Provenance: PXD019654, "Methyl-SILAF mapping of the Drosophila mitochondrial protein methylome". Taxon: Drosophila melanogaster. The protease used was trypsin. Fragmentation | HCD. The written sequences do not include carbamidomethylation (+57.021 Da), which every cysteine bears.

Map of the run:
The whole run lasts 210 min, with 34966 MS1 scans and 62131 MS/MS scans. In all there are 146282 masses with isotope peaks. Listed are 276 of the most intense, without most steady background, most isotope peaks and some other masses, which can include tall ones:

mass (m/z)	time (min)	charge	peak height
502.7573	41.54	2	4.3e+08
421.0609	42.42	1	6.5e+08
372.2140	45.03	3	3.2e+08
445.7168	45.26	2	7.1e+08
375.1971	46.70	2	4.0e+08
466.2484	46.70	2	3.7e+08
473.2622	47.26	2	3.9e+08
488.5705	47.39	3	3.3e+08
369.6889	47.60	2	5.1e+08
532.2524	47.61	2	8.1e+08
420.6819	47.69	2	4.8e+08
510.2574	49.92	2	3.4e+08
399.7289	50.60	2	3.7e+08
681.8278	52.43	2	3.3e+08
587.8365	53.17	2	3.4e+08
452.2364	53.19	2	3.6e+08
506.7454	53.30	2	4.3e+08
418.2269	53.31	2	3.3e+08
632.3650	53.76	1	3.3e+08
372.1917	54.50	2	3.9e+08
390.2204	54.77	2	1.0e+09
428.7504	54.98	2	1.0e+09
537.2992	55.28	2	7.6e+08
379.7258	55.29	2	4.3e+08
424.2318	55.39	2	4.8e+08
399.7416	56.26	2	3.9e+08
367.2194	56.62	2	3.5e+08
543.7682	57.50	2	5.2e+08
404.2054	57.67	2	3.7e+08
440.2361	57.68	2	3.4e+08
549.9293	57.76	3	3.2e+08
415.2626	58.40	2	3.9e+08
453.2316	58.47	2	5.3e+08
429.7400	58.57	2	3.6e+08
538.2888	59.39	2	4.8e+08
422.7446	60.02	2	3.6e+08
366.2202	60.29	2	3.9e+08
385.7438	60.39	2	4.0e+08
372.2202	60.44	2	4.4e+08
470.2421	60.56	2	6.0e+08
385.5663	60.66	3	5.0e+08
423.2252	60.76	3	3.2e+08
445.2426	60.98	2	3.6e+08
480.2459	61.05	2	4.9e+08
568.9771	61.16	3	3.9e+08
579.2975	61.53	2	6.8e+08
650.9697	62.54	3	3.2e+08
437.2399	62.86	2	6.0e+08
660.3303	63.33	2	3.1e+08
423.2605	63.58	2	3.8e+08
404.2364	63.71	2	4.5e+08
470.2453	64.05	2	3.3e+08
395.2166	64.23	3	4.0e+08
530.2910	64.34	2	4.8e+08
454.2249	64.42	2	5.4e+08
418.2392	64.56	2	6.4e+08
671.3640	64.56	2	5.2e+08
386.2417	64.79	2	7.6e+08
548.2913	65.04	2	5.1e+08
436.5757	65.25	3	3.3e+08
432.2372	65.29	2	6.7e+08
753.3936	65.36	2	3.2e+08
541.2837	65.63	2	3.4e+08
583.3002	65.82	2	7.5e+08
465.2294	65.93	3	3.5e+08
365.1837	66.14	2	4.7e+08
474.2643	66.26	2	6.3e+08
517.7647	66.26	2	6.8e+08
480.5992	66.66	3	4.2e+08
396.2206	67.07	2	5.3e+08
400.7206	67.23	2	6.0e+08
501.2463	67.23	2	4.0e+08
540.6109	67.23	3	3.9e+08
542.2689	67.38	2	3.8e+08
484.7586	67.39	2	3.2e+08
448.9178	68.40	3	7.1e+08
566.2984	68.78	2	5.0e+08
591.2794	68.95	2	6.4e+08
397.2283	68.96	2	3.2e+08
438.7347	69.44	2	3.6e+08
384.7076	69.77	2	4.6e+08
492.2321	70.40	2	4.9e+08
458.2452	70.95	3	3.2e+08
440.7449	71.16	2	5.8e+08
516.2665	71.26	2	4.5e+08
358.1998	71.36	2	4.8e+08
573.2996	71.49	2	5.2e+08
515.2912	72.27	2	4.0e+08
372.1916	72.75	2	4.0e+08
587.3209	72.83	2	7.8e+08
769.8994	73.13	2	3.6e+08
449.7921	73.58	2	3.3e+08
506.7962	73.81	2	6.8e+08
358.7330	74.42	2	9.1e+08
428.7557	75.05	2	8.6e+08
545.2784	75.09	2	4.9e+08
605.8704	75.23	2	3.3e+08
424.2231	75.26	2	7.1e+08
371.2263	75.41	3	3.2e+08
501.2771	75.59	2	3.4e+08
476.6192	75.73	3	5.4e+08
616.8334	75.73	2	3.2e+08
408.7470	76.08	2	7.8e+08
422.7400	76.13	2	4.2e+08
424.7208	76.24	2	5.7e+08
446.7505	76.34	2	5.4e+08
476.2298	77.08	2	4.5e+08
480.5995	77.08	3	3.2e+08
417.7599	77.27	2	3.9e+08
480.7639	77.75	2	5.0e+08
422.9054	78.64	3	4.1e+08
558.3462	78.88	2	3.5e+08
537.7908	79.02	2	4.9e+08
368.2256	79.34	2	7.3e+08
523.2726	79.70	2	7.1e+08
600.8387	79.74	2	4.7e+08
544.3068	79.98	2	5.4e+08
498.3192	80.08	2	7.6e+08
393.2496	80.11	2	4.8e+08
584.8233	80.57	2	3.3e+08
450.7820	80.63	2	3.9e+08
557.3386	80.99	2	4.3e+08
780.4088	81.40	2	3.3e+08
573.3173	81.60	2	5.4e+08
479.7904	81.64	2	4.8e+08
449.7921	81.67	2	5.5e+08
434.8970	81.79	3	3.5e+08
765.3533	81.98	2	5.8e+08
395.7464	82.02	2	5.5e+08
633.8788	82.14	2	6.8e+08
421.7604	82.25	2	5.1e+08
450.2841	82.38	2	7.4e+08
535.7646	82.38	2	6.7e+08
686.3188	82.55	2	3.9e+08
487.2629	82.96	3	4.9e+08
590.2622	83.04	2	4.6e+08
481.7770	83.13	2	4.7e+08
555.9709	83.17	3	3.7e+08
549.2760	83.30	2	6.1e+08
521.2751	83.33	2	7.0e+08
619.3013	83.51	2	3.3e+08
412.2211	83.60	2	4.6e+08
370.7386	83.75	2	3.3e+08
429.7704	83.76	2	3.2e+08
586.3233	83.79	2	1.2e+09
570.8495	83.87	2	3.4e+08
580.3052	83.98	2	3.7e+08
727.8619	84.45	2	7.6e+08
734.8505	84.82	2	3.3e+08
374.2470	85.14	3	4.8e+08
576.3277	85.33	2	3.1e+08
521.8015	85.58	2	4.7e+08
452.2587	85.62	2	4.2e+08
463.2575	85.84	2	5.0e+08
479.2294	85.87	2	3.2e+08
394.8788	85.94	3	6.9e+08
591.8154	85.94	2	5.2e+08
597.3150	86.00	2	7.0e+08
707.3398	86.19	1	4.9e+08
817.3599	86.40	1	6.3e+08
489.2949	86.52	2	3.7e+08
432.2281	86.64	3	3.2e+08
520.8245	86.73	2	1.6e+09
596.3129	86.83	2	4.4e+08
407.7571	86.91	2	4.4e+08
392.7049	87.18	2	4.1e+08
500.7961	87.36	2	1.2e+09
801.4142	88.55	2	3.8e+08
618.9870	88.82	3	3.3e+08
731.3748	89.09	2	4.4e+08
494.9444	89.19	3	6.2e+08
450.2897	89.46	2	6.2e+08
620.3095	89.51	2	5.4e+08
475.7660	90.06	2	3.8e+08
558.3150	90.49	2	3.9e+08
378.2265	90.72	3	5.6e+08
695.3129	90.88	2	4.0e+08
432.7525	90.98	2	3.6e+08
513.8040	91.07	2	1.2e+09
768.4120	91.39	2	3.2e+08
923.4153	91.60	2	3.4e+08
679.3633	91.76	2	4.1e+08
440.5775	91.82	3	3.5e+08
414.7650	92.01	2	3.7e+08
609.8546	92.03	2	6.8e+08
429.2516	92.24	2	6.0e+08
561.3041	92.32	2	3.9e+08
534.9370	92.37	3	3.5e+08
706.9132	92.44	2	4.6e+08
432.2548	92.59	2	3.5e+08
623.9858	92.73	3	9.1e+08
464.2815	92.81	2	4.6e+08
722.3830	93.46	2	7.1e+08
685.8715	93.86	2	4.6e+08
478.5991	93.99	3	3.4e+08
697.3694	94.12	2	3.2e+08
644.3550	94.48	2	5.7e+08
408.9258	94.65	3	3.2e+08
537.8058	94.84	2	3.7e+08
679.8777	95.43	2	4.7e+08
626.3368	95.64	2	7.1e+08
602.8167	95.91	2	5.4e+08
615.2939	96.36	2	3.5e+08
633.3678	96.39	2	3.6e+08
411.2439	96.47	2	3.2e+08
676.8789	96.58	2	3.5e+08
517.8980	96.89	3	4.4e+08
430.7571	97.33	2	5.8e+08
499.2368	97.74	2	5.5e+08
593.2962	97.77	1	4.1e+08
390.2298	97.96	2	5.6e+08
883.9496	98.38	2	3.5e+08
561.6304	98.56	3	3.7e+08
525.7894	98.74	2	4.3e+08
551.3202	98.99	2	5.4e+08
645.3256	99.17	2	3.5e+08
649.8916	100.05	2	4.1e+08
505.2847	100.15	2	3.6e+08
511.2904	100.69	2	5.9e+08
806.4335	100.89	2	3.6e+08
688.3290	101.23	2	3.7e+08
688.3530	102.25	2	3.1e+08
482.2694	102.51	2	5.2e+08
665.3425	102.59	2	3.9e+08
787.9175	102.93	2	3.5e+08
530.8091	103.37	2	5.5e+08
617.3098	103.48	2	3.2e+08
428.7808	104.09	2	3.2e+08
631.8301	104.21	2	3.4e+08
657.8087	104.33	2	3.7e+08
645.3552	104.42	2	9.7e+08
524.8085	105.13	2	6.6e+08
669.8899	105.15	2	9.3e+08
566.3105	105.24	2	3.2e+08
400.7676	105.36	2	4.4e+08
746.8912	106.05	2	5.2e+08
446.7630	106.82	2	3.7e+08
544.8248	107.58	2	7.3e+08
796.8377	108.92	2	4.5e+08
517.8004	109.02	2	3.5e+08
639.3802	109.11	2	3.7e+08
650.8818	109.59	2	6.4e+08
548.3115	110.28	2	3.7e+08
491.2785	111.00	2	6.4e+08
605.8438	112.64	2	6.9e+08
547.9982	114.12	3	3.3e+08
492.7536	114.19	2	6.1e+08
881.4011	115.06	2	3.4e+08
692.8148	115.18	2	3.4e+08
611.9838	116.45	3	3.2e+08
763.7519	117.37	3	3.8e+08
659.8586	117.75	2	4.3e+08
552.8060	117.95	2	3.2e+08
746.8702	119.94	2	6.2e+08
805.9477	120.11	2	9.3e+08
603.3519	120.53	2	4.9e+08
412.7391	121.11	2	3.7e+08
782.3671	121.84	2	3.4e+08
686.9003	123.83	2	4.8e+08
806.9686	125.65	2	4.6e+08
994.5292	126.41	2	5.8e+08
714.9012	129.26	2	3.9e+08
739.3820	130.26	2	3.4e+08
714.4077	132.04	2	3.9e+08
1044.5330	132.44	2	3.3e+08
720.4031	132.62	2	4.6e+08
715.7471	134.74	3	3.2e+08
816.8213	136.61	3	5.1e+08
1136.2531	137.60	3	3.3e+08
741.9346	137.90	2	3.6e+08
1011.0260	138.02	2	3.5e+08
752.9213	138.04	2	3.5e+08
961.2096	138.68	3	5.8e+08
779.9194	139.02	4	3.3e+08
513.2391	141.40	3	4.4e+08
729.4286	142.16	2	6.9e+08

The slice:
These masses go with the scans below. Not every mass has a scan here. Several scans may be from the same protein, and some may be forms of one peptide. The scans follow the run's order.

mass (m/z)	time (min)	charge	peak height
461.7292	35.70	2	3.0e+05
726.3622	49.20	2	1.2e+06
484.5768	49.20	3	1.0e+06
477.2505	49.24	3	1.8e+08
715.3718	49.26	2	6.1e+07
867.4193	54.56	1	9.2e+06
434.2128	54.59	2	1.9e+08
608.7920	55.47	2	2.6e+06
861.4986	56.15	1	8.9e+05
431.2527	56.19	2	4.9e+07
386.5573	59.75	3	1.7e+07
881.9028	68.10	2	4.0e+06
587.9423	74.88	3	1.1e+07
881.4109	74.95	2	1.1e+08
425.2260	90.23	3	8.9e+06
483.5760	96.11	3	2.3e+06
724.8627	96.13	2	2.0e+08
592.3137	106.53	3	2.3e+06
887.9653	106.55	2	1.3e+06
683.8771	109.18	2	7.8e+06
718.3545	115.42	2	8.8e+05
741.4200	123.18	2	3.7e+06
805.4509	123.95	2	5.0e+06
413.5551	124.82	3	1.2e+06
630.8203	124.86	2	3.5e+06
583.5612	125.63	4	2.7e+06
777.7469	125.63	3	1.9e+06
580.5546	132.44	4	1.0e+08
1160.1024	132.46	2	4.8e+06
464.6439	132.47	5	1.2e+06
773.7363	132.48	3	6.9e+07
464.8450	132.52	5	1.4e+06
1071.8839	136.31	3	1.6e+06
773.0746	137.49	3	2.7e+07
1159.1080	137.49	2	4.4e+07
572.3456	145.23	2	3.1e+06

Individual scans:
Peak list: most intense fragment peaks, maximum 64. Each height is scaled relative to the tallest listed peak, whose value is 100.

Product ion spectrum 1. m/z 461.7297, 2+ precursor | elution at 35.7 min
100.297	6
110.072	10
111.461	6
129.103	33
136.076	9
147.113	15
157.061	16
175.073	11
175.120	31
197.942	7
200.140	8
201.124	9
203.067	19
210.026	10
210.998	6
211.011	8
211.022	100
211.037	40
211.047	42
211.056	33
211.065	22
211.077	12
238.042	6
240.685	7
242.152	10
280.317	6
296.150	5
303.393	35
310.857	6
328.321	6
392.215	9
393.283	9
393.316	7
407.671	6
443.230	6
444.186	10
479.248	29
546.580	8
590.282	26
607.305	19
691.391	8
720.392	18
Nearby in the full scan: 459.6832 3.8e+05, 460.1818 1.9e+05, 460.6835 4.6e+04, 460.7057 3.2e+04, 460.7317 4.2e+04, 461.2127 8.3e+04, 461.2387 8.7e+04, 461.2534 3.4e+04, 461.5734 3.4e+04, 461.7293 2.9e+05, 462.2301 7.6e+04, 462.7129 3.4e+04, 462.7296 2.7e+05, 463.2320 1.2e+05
Identified fragments:
y1: 147.11
y4: 392.22
y5: 479.25
y6: 607.31
y7: 720.39
b2: 203.07
y1-H2O: 129.10
y6-NH3: 590.28
a2: 175.07
Putative IDs:
1. SDLQSSASK | 99%
From: Pyruvate carboxylase (Pcb, Q0E9E2)

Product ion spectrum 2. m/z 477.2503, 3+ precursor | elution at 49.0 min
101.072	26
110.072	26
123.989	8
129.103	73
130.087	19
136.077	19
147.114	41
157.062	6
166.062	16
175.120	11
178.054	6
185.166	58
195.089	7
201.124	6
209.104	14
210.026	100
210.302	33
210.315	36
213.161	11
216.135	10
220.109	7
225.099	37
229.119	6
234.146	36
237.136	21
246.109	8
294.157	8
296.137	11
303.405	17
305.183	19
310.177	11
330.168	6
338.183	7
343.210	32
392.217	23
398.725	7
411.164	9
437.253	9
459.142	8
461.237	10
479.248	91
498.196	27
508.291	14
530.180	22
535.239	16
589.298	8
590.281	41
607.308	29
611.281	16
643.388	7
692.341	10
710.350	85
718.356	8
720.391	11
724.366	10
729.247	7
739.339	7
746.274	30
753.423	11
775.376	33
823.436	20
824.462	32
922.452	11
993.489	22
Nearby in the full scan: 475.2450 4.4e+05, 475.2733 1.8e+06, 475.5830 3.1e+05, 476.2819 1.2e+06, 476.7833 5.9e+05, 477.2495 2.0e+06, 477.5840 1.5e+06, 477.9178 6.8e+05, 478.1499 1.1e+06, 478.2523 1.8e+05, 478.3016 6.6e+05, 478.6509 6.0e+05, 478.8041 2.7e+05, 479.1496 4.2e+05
Relative to scan 1, the neutral mass is about 507.28 Da heavier. The peaks in common include that scan's y1, y4, y5, y6 and y7. Moved by the same mass: that scan's b2 to 710.35 (b7 here).
Identified fragments:
y1: 147.11
y2: 234.15
y3: 305.18
y4: 392.22
y5: 479.25
y6: 607.31
y7: 720.39
y9: 922.45
y10: 993.49
b2: 213.16
b4: 437.25
b5: 508.29
b7: 710.35
b8: 823.44
y1-H2O: 129.10
y1-NH3: 130.09
y2-H2O: 216.14
y5-H2O: 461.24
y6-H2O: 589.30
y6-NH3: 590.28
b7-H2O: 692.34
a2: 185.17
int IS: 201.12
int HA: 209.10
int SH: 225.10
int DL: 229.12
int SSA: 246.11
int SHA: 296.14
int ISH: 338.18
int HASD: 411.16
imm Q: 101.07
imm H: 110.07
Putative IDs:
1. VISHASDLQSSASK | 99%
From: Pyruvate carboxylase (Pcb, Q0E9E2)

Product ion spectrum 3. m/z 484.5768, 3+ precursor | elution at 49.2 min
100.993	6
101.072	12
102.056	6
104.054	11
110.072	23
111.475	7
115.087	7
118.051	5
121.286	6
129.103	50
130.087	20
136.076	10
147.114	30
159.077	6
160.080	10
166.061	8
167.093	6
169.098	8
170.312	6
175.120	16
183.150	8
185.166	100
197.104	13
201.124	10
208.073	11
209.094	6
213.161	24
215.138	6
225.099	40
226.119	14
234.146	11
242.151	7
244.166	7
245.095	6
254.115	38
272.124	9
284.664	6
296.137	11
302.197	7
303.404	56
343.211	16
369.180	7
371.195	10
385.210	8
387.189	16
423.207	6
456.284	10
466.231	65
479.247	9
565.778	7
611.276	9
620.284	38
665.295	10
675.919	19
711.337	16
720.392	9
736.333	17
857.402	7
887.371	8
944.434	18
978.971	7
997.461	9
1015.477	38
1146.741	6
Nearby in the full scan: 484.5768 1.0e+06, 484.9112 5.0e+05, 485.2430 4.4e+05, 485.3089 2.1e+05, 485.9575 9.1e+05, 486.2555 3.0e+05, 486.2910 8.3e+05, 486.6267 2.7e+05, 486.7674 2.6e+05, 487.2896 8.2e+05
Relative to scan 2, the neutral mass is about 21.98 Da heavier. The peaks in common include that scan's b2, y1, y2, y5 and y7. Moved by the same mass: that scan's y9 to 944.43, y10 to 1015.48.
Identified fragments:
y1: 147.11
y2: 234.15
y5: 479.25
y7: 720.39
y8: 857.40
y9: 944.43
y10: 1015.48
y12++: 620.28
b2: 213.16
y1-H2O: 129.10
y1-NH3: 130.09
y10-H2O: 997.46
y12-H2O++: 611.28
a2: 185.17
int SHA: 296.14
imm Q: 101.07
imm H: 110.07
Putative IDs:
1. VISHASDLQSSASK and a sodium ion in place of a proton (+21.982 Da), position not fixed by the fragments | 90%
From: Pyruvate carboxylase (Pcb, Q0E9E2)

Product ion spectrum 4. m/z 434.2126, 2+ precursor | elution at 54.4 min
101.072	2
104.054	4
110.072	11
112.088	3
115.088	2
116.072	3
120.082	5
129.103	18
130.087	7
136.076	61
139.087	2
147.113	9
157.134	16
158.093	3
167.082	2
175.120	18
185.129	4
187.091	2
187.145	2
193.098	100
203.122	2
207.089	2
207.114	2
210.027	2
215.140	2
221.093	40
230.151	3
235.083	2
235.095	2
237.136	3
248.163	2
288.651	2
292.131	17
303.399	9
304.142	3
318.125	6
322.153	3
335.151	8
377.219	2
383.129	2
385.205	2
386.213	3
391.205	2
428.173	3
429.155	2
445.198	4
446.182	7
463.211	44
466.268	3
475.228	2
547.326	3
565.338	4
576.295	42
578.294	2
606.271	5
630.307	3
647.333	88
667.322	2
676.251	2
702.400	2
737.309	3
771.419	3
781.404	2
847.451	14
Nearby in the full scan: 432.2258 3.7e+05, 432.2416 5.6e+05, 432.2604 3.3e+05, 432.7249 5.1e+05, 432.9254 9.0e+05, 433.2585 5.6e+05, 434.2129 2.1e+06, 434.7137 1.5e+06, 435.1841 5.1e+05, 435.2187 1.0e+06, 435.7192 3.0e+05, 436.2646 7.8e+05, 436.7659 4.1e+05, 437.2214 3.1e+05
Identified fragments:
y1: 175.12
y2: 335.15
y3: 463.21
y4: 576.30
y4++: 288.65
y5: 647.33
b2: 221.09
b3: 292.13
y1-NH3: 158.09
y2-NH3: 318.13
y3-H2O: 445.20
y3-NH3: 446.18
y5-NH3: 630.31
a2: 193.10
int AI-CO: 157.13
int AI: 185.13
imm Q: 101.07
imm R-NH3: 112.09
imm Y: 136.08
Putative IDs:
1. GYAIQCR | 99%
From: Pyruvate carboxylase (Pcb, Q0E9E2)

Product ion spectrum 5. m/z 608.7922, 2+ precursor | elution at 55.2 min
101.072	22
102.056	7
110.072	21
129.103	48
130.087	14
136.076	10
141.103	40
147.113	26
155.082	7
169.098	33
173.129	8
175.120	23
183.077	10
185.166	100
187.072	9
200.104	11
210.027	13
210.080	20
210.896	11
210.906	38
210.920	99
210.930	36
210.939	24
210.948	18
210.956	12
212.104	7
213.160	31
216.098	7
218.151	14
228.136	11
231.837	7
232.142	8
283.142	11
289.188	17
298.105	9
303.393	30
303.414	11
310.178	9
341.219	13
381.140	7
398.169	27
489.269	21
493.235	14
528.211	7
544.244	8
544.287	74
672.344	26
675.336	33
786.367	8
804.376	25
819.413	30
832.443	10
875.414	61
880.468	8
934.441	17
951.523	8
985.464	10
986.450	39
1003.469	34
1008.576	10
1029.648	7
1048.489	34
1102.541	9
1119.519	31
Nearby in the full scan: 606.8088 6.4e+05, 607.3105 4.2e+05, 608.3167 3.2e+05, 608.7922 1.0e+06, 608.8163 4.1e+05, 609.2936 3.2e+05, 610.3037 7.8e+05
Identified fragments:
y1: 175.12
y2: 232.14
y5: 544.29
y6: 672.34
y7: 819.41
y8: 934.44
y9: 1048.49
y10: 1119.52
b2: 169.10
b3: 283.14
b4: 398.17
b4-NH3: 381.14
b5-NH3: 528.21
a2: 141.10
imm Q: 101.07
Putative IDs:
1. PANDFQPNTGR | 99%
From: Pyruvate carboxylase (Pcb, Q0E9E2)

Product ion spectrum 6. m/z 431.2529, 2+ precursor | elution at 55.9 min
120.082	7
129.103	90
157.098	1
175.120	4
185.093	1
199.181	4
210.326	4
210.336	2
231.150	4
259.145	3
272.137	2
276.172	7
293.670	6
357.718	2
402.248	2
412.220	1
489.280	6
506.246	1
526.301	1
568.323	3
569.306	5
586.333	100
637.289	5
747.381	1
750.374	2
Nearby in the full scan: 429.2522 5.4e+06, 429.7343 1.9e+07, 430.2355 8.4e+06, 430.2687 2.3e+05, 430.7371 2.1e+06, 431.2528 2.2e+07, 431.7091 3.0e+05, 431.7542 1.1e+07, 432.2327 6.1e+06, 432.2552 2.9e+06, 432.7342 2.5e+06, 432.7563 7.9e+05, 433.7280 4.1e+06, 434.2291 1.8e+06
Identified fragments:
y1: 175.12
y3: 402.25
y4: 489.28
y5: 586.33
y5++: 293.67
y6++: 357.72
b2: 276.17
y2-NH3: 272.14
y5-H2O: 568.32
y5-NH3: 569.31
b2-NH3: 259.15
int PS-CO: 157.10
int PS: 185.09
int PSLN: 412.22
imm F: 120.08
Putative IDs:
1. FKPSLNR | 99%
From: Pyruvate carboxylase (Pcb, Q0E9E2)

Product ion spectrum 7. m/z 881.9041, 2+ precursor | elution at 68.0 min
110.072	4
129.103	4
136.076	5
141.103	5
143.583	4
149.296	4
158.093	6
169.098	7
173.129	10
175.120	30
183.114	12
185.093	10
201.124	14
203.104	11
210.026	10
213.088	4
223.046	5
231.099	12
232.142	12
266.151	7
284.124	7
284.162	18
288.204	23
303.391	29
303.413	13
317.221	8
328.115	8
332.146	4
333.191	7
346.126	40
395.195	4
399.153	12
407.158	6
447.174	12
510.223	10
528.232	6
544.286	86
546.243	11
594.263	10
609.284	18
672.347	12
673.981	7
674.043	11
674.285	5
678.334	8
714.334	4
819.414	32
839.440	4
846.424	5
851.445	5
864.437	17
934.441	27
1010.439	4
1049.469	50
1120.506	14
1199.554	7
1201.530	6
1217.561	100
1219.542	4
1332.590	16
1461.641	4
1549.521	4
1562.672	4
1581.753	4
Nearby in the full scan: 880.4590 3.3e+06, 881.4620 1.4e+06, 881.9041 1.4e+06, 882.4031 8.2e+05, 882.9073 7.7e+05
Compared with scan 5, this peptide measures about 546.22 Da heavier. The peaks in common include scan 5's y1, y2, y5, y6, y7 and y8.
Identified fragments:
y1: 175.12
y2: 232.14
y3: 333.19
y5: 544.29
y6: 672.35
y7: 819.41
y8: 934.44
y9: 1049.47
y10: 1120.51
y11: 1217.56
y11++: 609.28
y12: 1332.59
y13: 1461.64
y14: 1562.67
b2: 201.12
b5: 546.24
b7: 714.33
y1-NH3: 158.09
y11-H2O: 1199.55
b2-H2O: 183.11
b3-H2O: 284.16
b5-H2O: 528.23
a2: 173.13
int PA-CO: 141.10
int PA: 169.10
int DP-CO: 185.09
int TT: 203.10
int DP: 213.09
int TE: 231.10
int DPA: 284.12
int TED-H2O: 328.12
int TTE: 332.15
int TED: 346.13
int DPAN[Deamidated]: 399.15
int TTED: 447.17
int PAN[Deamidated]DFQ: 674.29
Putative IDs:
1. VTTEDPAN[Deamidated]DFQPNTGR | 99%
From: Pyruvate carboxylase (Pcb, Q0E9E2)

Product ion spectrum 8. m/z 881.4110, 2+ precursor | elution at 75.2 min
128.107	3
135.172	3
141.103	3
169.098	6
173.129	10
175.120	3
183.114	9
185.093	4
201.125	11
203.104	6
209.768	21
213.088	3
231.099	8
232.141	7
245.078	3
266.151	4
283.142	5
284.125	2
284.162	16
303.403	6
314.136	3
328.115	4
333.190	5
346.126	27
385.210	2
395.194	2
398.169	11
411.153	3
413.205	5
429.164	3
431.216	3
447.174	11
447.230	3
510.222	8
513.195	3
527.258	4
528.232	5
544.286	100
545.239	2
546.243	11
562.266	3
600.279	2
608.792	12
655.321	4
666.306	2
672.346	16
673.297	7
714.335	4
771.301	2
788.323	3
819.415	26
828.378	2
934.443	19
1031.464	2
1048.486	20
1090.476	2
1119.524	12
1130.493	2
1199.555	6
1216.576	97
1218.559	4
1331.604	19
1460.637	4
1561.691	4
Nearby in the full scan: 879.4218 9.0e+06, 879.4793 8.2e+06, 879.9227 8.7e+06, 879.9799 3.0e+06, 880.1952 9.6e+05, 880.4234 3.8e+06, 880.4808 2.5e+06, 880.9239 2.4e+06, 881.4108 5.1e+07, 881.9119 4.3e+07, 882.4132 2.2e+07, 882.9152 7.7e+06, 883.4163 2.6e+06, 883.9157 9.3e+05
Compared with scan 7, this peptide measures about 0.99 Da lighter. Shared peaks include scan 7's b7, y1, y2, y3, y5, y6, y7 and y8. Moved by the same mass, divided by the ion's charge: that scan's y9 to 1048.49, y10 to 1119.52, y11 to 1216.58, y11++ to 608.79, y12 to 1331.60.
Identified fragments:
y1: 175.12
y2: 232.14
y3: 333.19
y4: 447.23
y5: 544.29
y6: 672.35
y7: 819.42
y8: 934.44
y9: 1048.49
y10: 1119.52
y11: 1216.58
y11++: 608.79
y12: 1331.60
y12++: 666.31
y13: 1460.64
y14: 1561.69
b2: 201.13
b4: 431.22
b5: 546.24
b7: 714.34
b8: 828.38
b10: 1090.48
y5-NH3: 527.26
y6-NH3: 655.32
y9-NH3: 1031.46
y11-NH3: 1199.56
y11-NH3++: 600.28
b2-H2O: 183.11
b3-H2O: 284.16
b4-H2O: 413.21
b5-H2O: 528.23
a2: 173.13
int PA-CO: 141.10
int PA: 169.10
int DP-CO: 185.09
int TT: 203.10
int DP: 213.09
int TE: 231.10
int ED: 245.08
int PAN: 283.14
int DPA: 284.13
int TED-H2O: 328.12
int TED: 346.13
int DPAN: 398.17
int TTED: 447.17
int PANDF: 545.24
int PANDFQ: 673.30
Putative IDs:
1. VTTEDPANDFQPNTGR | 99%
From: Pyruvate carboxylase (Pcb, Q0E9E2)

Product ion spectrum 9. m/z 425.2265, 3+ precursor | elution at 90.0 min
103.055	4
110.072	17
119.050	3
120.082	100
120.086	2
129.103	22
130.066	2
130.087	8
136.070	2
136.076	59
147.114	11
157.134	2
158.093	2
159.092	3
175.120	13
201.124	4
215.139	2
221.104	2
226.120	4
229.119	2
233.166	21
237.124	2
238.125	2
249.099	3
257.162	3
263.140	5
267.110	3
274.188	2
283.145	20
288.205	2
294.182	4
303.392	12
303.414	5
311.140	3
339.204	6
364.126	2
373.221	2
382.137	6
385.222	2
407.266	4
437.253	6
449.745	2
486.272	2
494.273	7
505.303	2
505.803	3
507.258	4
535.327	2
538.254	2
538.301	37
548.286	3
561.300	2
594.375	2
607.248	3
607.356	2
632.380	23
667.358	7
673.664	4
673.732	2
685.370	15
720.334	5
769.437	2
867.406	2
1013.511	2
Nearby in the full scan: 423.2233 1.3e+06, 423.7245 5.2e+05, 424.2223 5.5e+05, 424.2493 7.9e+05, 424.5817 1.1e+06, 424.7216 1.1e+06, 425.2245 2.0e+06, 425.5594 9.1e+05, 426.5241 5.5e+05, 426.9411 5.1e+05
Identified fragments:
y1: 147.11
y2: 294.18
y3: 407.27
y4: 535.33
y5: 632.38
y6: 769.44
y6++: 385.22
y7++: 449.75
y8: 1013.51
y8++: 507.26
b7: 867.41
y1-H2O: 129.10
y1-NH3: 130.09
a2: 233.17
int PQL: 339.20
int DEH-H2O: 364.13
int DEH: 382.14
int PQLF: 486.27
imm H: 110.07
imm F: 120.08
Putative IDs:
1. FIDEHPQLFK | 99%
From: Pyruvate carboxylase (Pcb, Q0E9E2)

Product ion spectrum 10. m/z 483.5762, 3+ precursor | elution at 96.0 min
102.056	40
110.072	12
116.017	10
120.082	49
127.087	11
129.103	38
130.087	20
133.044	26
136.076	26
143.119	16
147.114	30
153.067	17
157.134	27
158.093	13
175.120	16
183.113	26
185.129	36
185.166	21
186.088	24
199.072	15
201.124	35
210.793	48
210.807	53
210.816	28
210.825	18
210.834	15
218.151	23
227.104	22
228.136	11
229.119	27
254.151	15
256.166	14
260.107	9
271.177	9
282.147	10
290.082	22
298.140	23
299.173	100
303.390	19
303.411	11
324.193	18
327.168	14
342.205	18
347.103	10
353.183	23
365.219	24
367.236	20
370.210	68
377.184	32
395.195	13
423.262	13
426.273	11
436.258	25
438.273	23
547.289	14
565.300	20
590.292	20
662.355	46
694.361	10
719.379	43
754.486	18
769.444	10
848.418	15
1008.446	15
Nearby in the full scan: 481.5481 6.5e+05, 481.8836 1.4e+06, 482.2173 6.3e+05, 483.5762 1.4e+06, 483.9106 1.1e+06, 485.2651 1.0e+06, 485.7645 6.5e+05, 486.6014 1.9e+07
Identified fragments:
y1: 147.11
y2: 218.15
y3: 365.22
y3++: 183.11
y4: 436.26
y5: 565.30
y6: 662.36
y7: 719.38
y8: 848.42
y9: 1008.45
b2: 229.12
b3: 342.21
y1-H2O: 129.10
y1-NH3: 130.09
y5-H2O: 547.29
b3-H2O: 324.19
b4-H2O: 423.26
a1: 102.06
a2: 201.12
int PEA: 298.14
int CEG: 347.10
imm F: 120.08
imm C(cam): 133.04
Putative IDs:
1. EVLVCEGPEAFAK | 99%
From: Pyruvate carboxylase (Pcb, Q0E9E2)

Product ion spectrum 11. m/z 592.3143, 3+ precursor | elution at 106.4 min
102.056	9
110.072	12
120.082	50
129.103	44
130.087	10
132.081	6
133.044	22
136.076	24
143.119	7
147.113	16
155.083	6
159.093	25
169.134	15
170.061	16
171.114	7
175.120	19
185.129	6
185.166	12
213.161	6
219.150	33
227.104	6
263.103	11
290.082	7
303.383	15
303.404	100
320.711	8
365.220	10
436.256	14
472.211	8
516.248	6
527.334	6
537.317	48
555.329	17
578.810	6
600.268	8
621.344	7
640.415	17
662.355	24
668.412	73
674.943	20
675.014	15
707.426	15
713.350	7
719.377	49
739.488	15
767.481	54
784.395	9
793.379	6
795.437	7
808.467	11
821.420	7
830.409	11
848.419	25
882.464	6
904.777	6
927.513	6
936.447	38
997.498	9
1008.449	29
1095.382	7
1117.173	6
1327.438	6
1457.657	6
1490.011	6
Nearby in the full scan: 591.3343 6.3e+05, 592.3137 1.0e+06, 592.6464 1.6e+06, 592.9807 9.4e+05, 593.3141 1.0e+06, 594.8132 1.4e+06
Relative to scan 10, this peptide measures about 326.21 Da heavier. Recurring here: that scan's y1, y3, y4, y6, y7, y8 and y9. Moved by the same mass: that scan's b2 to 555.33 (b5 here), b3 to 668.41 (b6 here).
Identified fragments:
y1: 147.11
y3: 365.22
y4: 436.26
y6: 662.36
y7: 719.38
y8: 848.42
y9: 1008.45
b2: 171.11
b5: 555.33
b6: 668.41
b7: 767.48
b8: 927.51
y1-H2O: 129.10
y1-NH3: 130.09
y8-H2O: 830.41
b5-H2O: 537.32
a2: 143.12
a5: 527.33
a6: 640.42
a7: 739.49
int GP: 155.08
int VL-CO: 185.17
int VL: 213.16
int PE: 227.10
int CE: 290.08
int PEAFA: 516.25
imm E: 102.06
imm F: 120.08
imm C(cam): 133.04
Putative IDs:
1. GLREVLVCEGPEAFAK | 99%
From: Pyruvate carboxylase (Pcb, Q0E9E2)
Likely also present: WPVYSVQEAIQCHR/3 at m/z 591.63, with y1 175.12, y3 472.21, y4 600.27, y5 713.35, y6 784.40

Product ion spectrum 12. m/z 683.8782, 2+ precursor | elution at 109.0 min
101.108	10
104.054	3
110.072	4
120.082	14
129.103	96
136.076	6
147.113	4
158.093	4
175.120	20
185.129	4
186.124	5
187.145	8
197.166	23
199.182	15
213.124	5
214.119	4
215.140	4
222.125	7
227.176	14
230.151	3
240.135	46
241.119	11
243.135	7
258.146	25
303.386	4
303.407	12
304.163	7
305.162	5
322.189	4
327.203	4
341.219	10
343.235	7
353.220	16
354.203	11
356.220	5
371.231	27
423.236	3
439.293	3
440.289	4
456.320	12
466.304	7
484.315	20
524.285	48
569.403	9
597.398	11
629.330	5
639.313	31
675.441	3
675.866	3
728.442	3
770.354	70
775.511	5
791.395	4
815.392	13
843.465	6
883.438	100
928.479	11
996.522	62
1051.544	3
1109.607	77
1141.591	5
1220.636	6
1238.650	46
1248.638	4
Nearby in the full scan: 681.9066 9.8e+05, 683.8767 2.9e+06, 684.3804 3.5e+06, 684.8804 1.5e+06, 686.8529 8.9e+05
Identified fragments:
y1: 175.12
y2: 322.19
y3: 423.24
y4: 524.29
y5: 639.31
y6: 770.35
y7: 883.44
y8: 996.52
y9: 1109.61
y10: 1238.65
b2: 258.15
b3: 371.23
b4: 484.32
b5: 597.40
b6: 728.44
b7: 843.47
y1-NH3: 158.09
y2-NH3: 305.16
y10-H2O: 1220.64
b2-H2O: 240.14
b2-NH3: 241.12
b3-H2O: 353.22
b3-NH3: 354.20
b4-H2O: 466.30
a1: 101.11
a2: 230.15
a3: 343.24
a4: 456.32
a5: 569.40
int LL-CO: 199.18
int EL-CO: 215.14
int LL: 227.18
int EL: 243.14
int ELL: 356.22
imm M: 104.05
imm F: 120.08
Putative IDs:
1. KELLLMDTTFR | 99%
From: Pyruvate carboxylase (Pcb, Q0E9E2)

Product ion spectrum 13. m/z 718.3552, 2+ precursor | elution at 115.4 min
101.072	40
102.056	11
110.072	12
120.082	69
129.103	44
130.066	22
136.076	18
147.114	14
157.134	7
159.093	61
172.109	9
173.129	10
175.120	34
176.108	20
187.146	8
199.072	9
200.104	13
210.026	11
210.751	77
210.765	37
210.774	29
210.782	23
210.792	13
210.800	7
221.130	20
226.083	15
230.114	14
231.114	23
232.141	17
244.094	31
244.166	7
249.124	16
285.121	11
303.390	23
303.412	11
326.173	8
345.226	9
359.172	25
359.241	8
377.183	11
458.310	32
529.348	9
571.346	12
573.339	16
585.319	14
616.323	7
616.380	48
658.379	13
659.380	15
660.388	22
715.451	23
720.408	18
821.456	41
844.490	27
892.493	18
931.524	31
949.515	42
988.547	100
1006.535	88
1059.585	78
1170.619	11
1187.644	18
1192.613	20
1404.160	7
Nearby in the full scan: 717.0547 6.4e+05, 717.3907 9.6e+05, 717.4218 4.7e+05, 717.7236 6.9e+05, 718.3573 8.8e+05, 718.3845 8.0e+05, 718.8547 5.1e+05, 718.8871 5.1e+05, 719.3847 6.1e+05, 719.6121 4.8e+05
Identified fragments:
y1: 175.12
y3: 359.24
y4: 458.31
y5: 573.34
y6: 720.41
y7: 821.46
y8: 892.49
y9: 949.52
y10: 1006.54
y11: 1192.61
b2: 244.09
b2-H2O: 226.08
a1: 102.06
int GAT: 230.11
int GATF: 377.18
imm F: 120.08
imm W: 159.09
Putative IDs:
1. ENWGGATFDVALR | 99%
From: Pyruvate carboxylase (Pcb, Q0E9E2)

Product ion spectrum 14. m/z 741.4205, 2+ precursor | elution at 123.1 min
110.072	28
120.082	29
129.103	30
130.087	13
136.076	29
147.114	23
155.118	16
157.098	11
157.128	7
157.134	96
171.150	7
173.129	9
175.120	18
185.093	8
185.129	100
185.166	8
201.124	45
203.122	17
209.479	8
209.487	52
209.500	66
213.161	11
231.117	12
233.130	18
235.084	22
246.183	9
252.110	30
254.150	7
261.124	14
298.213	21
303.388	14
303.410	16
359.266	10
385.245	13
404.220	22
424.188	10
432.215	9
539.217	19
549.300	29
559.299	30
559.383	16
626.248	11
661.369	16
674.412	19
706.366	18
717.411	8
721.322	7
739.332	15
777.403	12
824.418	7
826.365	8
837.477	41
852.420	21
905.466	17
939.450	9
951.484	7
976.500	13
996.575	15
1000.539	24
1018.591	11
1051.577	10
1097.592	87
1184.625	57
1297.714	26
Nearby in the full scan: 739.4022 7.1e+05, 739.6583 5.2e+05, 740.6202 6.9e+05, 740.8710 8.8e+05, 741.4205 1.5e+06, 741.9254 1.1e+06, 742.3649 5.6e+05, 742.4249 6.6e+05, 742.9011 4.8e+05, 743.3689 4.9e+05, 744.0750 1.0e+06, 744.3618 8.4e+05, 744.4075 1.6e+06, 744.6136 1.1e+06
Identified fragments:
y1: 147.11
y2: 246.18
y3: 359.27
y5: 559.38
y6: 674.41
y7: 837.48
y8: 1000.54
y9: 1097.59
y9++: 549.30
y10: 1184.63
y11: 1297.71
b2: 185.13
b3: 298.21
b4: 385.25
y1-H2O: 129.10
y1-NH3: 130.09
a2: 157.13
int SP-CO: 157.10
int IS-CO: 173.13
int SP: 185.09
int LV-CO: 185.17
int IS: 201.12
int LV: 213.16
int PY-CO: 233.13
int PY: 261.12
int PYY: 424.19
int PYYD: 539.22
int PYYDS: 626.25
int PYYDSL: 739.33
imm Y: 136.08
Putative IDs:
1. AIISPYYDSLLVK | 99%
From: Pyruvate carboxylase (Pcb, Q0E9E2)

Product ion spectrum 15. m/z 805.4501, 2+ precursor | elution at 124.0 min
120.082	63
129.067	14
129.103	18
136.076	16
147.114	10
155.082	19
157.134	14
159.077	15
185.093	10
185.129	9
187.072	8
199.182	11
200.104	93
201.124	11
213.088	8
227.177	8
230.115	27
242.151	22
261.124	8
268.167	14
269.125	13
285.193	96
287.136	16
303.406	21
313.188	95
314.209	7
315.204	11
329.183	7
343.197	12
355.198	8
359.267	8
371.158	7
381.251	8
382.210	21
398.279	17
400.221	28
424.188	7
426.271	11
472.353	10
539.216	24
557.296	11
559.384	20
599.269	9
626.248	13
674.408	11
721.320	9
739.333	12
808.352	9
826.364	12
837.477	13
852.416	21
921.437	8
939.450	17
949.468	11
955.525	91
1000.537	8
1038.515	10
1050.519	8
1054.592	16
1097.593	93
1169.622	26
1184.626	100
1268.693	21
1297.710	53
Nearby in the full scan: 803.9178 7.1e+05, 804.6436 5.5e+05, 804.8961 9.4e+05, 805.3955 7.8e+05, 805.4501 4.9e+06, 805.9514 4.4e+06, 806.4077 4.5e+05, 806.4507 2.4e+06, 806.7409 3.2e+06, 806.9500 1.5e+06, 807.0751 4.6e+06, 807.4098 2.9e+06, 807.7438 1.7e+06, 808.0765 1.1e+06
Relative to scan 14, this peptide measures about 128.06 Da heavier. The peaks in common include that scan's y3, y5, y6, y7, y8, y9, y10 and y11. Shifted by that mass: that scan's b2 to 313.19 (b4 here), b3 to 426.27 (b5 here).
Identified fragments:
y1: 147.11
y3: 359.27
y4: 472.35
y5: 559.38
y6: 674.41
y7: 837.48
y8: 1000.54
y9: 1097.59
y10: 1184.63
y11: 1297.71
b2: 129.07
b3: 200.10
b4: 313.19
b5: 426.27
y1-H2O: 129.10
a4: 285.19
a5: 398.28
int GAI: 242.15
int IIS: 314.21
int PYY: 424.19
int PYYD: 539.22
int PYYDS: 626.25
int PYYDSL: 739.33
imm Y: 136.08
Putative IDs:
1. AGAIISPYYDSLLVK | 99%
From: Pyruvate carboxylase (Pcb, Q0E9E2)

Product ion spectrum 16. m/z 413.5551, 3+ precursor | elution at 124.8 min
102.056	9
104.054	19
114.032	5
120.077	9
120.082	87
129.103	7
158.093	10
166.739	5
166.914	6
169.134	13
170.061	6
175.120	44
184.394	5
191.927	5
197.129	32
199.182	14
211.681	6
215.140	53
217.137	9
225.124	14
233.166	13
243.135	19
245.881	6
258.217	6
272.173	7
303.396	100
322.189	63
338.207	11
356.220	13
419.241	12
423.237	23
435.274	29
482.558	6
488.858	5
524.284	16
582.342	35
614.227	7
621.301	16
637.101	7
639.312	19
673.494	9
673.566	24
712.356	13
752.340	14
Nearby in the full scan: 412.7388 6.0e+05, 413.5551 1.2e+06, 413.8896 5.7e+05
Against scan 12, this peptide measures about 128.10 Da lighter. The peaks in common include scan 12's y1, y2, y3, y4 and y5. Moved by the same mass: scan 12's b3 to 243.14 (b2 here), b4 to 356.22 (b3 here).
Identified fragments:
y1: 175.12
y2: 322.19
y3: 423.24
y4: 524.28
y5: 639.31
b2: 243.14
b3: 356.22
y1-NH3: 158.09
y5-H2O: 621.30
y6-H2O: 752.34
b2-H2O: 225.12
b3-H2O: 338.21
a1: 102.06
a2: 215.14
imm M: 104.05
imm F: 120.08
Putative IDs:
1. ELLLMDTTFR | 99%
From: Pyruvate carboxylase (Pcb, Q0E9E2)

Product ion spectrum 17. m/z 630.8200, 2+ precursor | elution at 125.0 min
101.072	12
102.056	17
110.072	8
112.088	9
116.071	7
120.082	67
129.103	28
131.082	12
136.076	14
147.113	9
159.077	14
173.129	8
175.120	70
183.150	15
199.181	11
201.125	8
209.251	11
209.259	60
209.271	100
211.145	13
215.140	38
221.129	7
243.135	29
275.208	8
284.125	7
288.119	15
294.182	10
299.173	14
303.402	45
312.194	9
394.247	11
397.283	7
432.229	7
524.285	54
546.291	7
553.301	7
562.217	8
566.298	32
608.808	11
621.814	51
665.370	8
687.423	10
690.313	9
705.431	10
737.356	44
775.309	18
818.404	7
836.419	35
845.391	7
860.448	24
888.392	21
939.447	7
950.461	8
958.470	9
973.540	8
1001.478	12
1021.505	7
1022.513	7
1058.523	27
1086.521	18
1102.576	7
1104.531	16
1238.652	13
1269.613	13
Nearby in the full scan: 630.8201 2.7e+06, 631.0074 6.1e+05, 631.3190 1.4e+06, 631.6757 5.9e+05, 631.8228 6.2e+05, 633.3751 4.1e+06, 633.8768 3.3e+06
Relative to scan 16, this peptide measures about 21.98 Da heavier. Shared peaks include scan 16's b2, y1 and y4.
Identified fragments:
y1: 175.12
y4: 524.29
y9++: 566.30
b2: 243.14
b6: 737.36
b8: 939.45
b9: 1086.52
y6-NH3: 775.31
y7-NH3: 888.39
y8-NH3: 1001.48
a1: 102.06
a2: 215.14
a9: 1058.52
precursor-H2O++: 621.81
imm R-NH3: 112.09
imm F: 120.08
Putative IDs:
1. ELLLMDTTFR, carrying a sodium ion in place of a proton (+21.982 Da) at an undetermined site | 90%
From: Pyruvate carboxylase (Pcb, Q0E9E2)

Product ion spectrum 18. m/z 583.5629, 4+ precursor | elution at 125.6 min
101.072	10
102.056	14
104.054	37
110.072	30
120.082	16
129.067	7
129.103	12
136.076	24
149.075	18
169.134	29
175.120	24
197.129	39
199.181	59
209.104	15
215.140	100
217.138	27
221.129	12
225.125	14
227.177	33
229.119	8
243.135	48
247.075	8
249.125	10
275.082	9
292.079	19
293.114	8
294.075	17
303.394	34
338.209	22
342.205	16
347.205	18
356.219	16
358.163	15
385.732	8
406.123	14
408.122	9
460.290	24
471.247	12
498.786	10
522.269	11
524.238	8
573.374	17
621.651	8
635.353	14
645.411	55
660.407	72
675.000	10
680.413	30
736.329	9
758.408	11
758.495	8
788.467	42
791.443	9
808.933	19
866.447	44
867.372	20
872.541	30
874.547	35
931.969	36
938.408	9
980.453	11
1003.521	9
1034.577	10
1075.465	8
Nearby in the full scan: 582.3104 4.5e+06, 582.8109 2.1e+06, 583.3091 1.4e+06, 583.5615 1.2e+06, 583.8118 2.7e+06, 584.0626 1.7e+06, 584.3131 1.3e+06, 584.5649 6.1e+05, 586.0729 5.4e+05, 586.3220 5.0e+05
Against scan 16, this peptide measures about 1092.58 Da heavier. Recurring here: scan 16's b2, b3 and y1.
Identified fragments:
y1: 175.12
y3: 347.21
y4: 460.29
y5: 573.37
y6: 660.41
y7: 788.47
y9++: 498.79
y13++: 758.41
y14++: 808.93
y15++: 866.45
y16++: 931.97
y16+++: 621.65
b2: 243.14
b3: 356.22
y7-H2O++: 385.73
b2-H2O: 225.13
b3-H2O: 338.21
a1: 102.06
a2: 215.14
int LL-CO: 199.18
int AH: 209.10
int TF-CO: 221.13
int LL: 227.18
int MD: 247.08
int TF: 249.13
imm Q: 101.07
imm M: 104.05
imm H: 110.07
imm F: 120.08
Putative IDs:
1. ELLLMDTTFRDAHQSLLATR | 99%
From: Pyruvate carboxylase (Pcb, Q0E9E2)

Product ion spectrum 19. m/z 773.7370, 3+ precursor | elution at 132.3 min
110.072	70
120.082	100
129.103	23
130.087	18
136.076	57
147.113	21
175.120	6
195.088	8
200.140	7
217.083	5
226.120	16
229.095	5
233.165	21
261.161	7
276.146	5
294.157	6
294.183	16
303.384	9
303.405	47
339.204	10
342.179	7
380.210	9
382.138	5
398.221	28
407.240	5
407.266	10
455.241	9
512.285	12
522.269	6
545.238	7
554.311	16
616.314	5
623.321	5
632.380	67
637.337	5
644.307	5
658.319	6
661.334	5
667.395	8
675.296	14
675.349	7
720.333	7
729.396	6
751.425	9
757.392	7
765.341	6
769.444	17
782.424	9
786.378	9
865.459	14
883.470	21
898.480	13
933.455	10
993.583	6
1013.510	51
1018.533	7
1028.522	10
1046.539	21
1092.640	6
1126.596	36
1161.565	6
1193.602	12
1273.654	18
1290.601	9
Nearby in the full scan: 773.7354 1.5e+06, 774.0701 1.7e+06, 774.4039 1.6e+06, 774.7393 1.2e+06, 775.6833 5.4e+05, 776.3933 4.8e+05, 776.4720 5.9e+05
Compared with scan 9, the neutral mass is about 1045.53 Da heavier. Recurring here: scan 9's y1, y2, y3, y5, y6 and y8.
Identified fragments:
y1: 147.11
y2: 294.18
y3: 407.27
y5: 632.38
y6: 769.44
y7: 898.48
y8: 1013.51
y9: 1126.60
y10: 1273.65
y10++: 637.34
b2: 261.16
b3: 398.22
b4: 455.24
b5: 554.31
b6: 667.40
b7: 782.42
b8: 883.47
b9: 1046.54
b10: 1193.60
y1-H2O: 129.10
y1-NH3: 130.09
b3-H2O: 380.21
b8-H2O: 865.46
b9-H2O: 1028.52
a2: 233.17
int HG: 195.09
int DT: 217.08
int PQ: 226.12
int HGV: 294.16
int PQL: 339.20
int DEH: 382.14
int LHGV: 407.24
imm H: 110.07
imm F: 120.08
imm Y: 136.08
Putative IDs:
1. FLHGVLDTYFIDEHPQLFK | 99%
From: Pyruvate carboxylase (Pcb, Q0E9E2)

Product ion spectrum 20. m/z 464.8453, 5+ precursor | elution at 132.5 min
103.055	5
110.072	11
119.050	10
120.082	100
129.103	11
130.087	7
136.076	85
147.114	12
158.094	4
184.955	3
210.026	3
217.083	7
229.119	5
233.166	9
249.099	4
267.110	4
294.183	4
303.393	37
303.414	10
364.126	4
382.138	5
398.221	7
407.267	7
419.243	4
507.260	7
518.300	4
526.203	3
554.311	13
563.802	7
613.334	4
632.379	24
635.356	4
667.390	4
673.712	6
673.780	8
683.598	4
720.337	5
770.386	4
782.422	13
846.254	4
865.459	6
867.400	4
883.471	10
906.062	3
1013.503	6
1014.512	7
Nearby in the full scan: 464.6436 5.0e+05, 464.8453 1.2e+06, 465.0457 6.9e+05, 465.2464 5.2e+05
Identified fragments:
y1: 147.11
y2: 294.18
y3: 407.27
y5: 632.38
y8: 1013.50
y8++: 507.26
y9++: 563.80
b3: 398.22
b5: 554.31
b6: 667.39
b7: 782.42
b8: 883.47
y1-H2O: 129.10
y1-NH3: 130.09
y4-NH3: 518.30
b8-H2O: 865.46
a2: 233.17
int DT: 217.08
int LD: 229.12
int EH-H2O: 249.10
int EH: 267.11
int DEH-H2O: 364.13
int DEH: 382.14
imm H: 110.07
imm F: 120.08
imm Y: 136.08
y8 M+1: 1014.51
Putative IDs:
1. FLHGVLDTYFIDEHPQLFK picked at isotope +1 | 99%
From: Pyruvate carboxylase (Pcb, Q0E9E2)

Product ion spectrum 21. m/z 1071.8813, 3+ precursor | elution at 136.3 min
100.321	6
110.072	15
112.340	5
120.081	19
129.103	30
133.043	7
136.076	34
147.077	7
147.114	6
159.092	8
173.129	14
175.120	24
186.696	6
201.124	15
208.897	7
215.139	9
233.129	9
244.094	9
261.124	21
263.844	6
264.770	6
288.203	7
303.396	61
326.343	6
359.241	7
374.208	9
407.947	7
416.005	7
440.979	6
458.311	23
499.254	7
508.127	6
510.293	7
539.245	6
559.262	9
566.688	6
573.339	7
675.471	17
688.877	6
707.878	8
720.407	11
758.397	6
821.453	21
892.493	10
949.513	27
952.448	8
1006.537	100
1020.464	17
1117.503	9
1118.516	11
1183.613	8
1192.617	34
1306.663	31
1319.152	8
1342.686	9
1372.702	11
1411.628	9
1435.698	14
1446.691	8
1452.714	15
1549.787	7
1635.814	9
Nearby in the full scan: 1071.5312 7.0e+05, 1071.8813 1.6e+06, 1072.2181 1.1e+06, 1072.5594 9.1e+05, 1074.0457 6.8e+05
Identified fragments:
y1: 175.12
y2: 288.20
y3: 359.24
y4: 458.31
y5: 573.34
y6: 720.41
y7: 821.45
y8: 892.49
y9: 949.51
y10: 1006.54
y11: 1192.62
y12: 1306.66
y13: 1435.70
y15: 1635.81
b2: 201.12
b12++: 707.88
a2: 173.13
int PY-CO: 233.13
int EN: 244.09
int PY: 261.12
imm H: 110.07
imm F: 120.08
imm Y: 136.08
imm W: 159.09
Putative IDs:
1. ISPYVTHKFNNLYSLENWGGATFDVALR picked at isotope +1 | 95%
From: Pyruvate carboxylase (Pcb, Q0E9E2)

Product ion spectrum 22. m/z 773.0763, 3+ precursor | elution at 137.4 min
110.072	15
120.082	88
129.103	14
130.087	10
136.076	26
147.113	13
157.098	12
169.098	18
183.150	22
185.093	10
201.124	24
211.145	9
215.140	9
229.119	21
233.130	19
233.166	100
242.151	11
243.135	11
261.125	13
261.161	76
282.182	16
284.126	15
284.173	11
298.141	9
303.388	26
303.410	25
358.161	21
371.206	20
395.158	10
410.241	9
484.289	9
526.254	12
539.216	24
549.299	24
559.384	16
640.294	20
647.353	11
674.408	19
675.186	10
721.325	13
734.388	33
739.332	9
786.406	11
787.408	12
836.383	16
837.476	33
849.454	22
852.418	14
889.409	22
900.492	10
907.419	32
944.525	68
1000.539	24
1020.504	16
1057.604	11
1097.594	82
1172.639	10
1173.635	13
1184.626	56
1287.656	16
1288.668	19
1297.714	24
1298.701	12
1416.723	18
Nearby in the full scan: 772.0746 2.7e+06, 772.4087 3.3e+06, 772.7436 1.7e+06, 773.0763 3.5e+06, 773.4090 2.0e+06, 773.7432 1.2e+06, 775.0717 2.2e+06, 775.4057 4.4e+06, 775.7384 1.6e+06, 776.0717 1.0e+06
Compared with scan 15, the neutral mass is about 707.32 Da heavier. Shared peaks include that scan's y1, y5, y6, y7, y8, y9, y10 and y11. Moved by the same mass: that scan's b2 to 836.38 (b9 here), b3 to 907.42 (b10 here), b4 to 1020.50 (b11 here).
Identified fragments:
y1: 147.11
y5: 559.38
y6: 674.41
y7: 837.48
y8: 1000.54
y9: 1097.59
y9++: 549.30
y10: 1184.63
y11: 1297.71
b2: 229.12
b9: 836.38
b10: 907.42
b11: 1020.50
y1-H2O: 129.10
y1-NH3: 130.09
y7-H2O++: 410.24
b3-H2O: 298.14
b10-H2O: 889.41
a2: 201.12
int GAI: 242.15
int PYYD: 539.22
int PYYDSL: 739.33
imm Y: 136.08
Putative IDs:
1. LDSASAYAGAIISPYYDSLLVK | 99%
From: Pyruvate carboxylase (Pcb, Q0E9E2)

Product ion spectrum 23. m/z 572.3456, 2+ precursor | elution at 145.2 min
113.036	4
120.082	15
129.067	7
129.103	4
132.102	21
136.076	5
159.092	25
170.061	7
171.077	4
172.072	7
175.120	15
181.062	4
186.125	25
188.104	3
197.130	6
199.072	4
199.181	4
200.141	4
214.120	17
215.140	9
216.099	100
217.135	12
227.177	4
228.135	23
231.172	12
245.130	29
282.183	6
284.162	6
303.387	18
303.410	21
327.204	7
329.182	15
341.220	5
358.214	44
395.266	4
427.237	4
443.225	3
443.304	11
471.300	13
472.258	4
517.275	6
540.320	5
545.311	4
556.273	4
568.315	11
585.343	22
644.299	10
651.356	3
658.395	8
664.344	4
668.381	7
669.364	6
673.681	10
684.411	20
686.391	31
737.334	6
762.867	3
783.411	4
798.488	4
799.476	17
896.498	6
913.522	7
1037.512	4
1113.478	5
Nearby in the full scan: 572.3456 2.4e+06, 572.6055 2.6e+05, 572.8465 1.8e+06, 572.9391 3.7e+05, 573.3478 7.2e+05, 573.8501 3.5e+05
Identified fragments:
y1: 132.10
y2: 231.17
b2: 216.10
b3: 329.18
b6: 686.39
b7: 799.48
b8: 913.52
y3-H2O: 327.20
b2-NH3: 199.07
b6-H2O: 668.38
b6-NH3: 669.36
b8-NH3: 896.50
a2: 188.10
a6: 658.40
int LLN: 341.22
int IPF: 358.21
int IPFL: 471.30
int NIPF: 472.26
int PFLLN: 585.34
int PFLLNV: 684.41
imm F: 120.08
Putative IDs:
1. TNIPFLLNVL | 99%
From: Pyruvate carboxylase (Pcb, Q0E9E2)

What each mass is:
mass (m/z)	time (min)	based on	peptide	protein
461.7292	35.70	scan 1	SDLQSSASK	Pcb
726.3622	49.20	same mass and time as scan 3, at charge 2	VISHASDLQSSASK plus a sodium ion in place of a proton (+21.982 Da), site not determined	Pcb
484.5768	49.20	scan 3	VISHASDLQSSASK + a sodium ion in place of a proton (+21.982 Da) (site open)	Pcb
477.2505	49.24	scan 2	VISHASDLQSSASK	Pcb
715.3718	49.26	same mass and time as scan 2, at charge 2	VISHASDLQSSASK	Pcb
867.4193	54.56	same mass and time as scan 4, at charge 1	GYAIQCR	Pcb
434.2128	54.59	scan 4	GYAIQCR	Pcb
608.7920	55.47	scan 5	PANDFQPNTGR	Pcb
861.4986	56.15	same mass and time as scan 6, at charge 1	FKPSLNR	Pcb
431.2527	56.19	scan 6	FKPSLNR	Pcb
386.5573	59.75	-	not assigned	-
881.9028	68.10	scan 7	VTTEDPAN[Deamidated]DFQPNTGR	Pcb
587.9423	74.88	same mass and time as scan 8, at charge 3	VTTEDPANDFQPNTGR	Pcb
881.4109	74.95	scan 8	VTTEDPANDFQPNTGR	Pcb
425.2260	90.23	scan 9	FIDEHPQLFK	Pcb
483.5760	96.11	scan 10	EVLVCEGPEAFAK	Pcb
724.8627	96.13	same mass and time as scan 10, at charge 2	EVLVCEGPEAFAK	Pcb
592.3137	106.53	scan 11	GLREVLVCEGPEAFAK	Pcb
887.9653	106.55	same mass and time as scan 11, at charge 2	GLREVLVCEGPEAFAK	Pcb
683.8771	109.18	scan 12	KELLLMDTTFR	Pcb
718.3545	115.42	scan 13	ENWGGATFDVALR	Pcb
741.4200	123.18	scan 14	AIISPYYDSLLVK	Pcb
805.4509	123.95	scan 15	AGAIISPYYDSLLVK	Pcb
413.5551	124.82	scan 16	ELLLMDTTFR	Pcb
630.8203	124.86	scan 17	ELLLMDTTFR with a sodium ion in place of a proton (+21.982 Da); the site is not settled	Pcb
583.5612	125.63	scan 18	ELLLMDTTFRDAHQSLLATR	Pcb
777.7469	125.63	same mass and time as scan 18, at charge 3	ELLLMDTTFRDAHQSLLATR	Pcb
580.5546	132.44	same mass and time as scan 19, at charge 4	FLHGVLDTYFIDEHPQLFK	Pcb
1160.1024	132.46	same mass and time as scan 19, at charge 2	FLHGVLDTYFIDEHPQLFK	Pcb
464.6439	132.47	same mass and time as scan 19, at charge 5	FLHGVLDTYFIDEHPQLFK	Pcb
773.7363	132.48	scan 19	FLHGVLDTYFIDEHPQLFK	Pcb
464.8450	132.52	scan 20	FLHGVLDTYFIDEHPQLFK picked at isotope +1	Pcb
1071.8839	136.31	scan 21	ISPYVTHKFNNLYSLENWGGATFDVALR picked at isotope +1	Pcb
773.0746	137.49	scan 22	LDSASAYAGAIISPYYDSLLVK	Pcb
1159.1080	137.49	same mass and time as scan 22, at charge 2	LDSASAYAGAIISPYYDSLLVK	Pcb
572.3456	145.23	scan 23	TNIPFLLNVL	Pcb

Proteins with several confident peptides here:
- Scans 1, 2, 3, 4, 5, 6, 7, 8, 9, 10, 11, 12, 13, 14, 15, 16, 17, 18, 19, 20, 21, 22 and 23: 19 peptides of Pyruvate carboxylase (Pcb, Q0E9E2). These scans cover residues 373-395, 409-444, 459-468, 473-498, 559-574, 580-600 and 609-636 of its 1197 residues.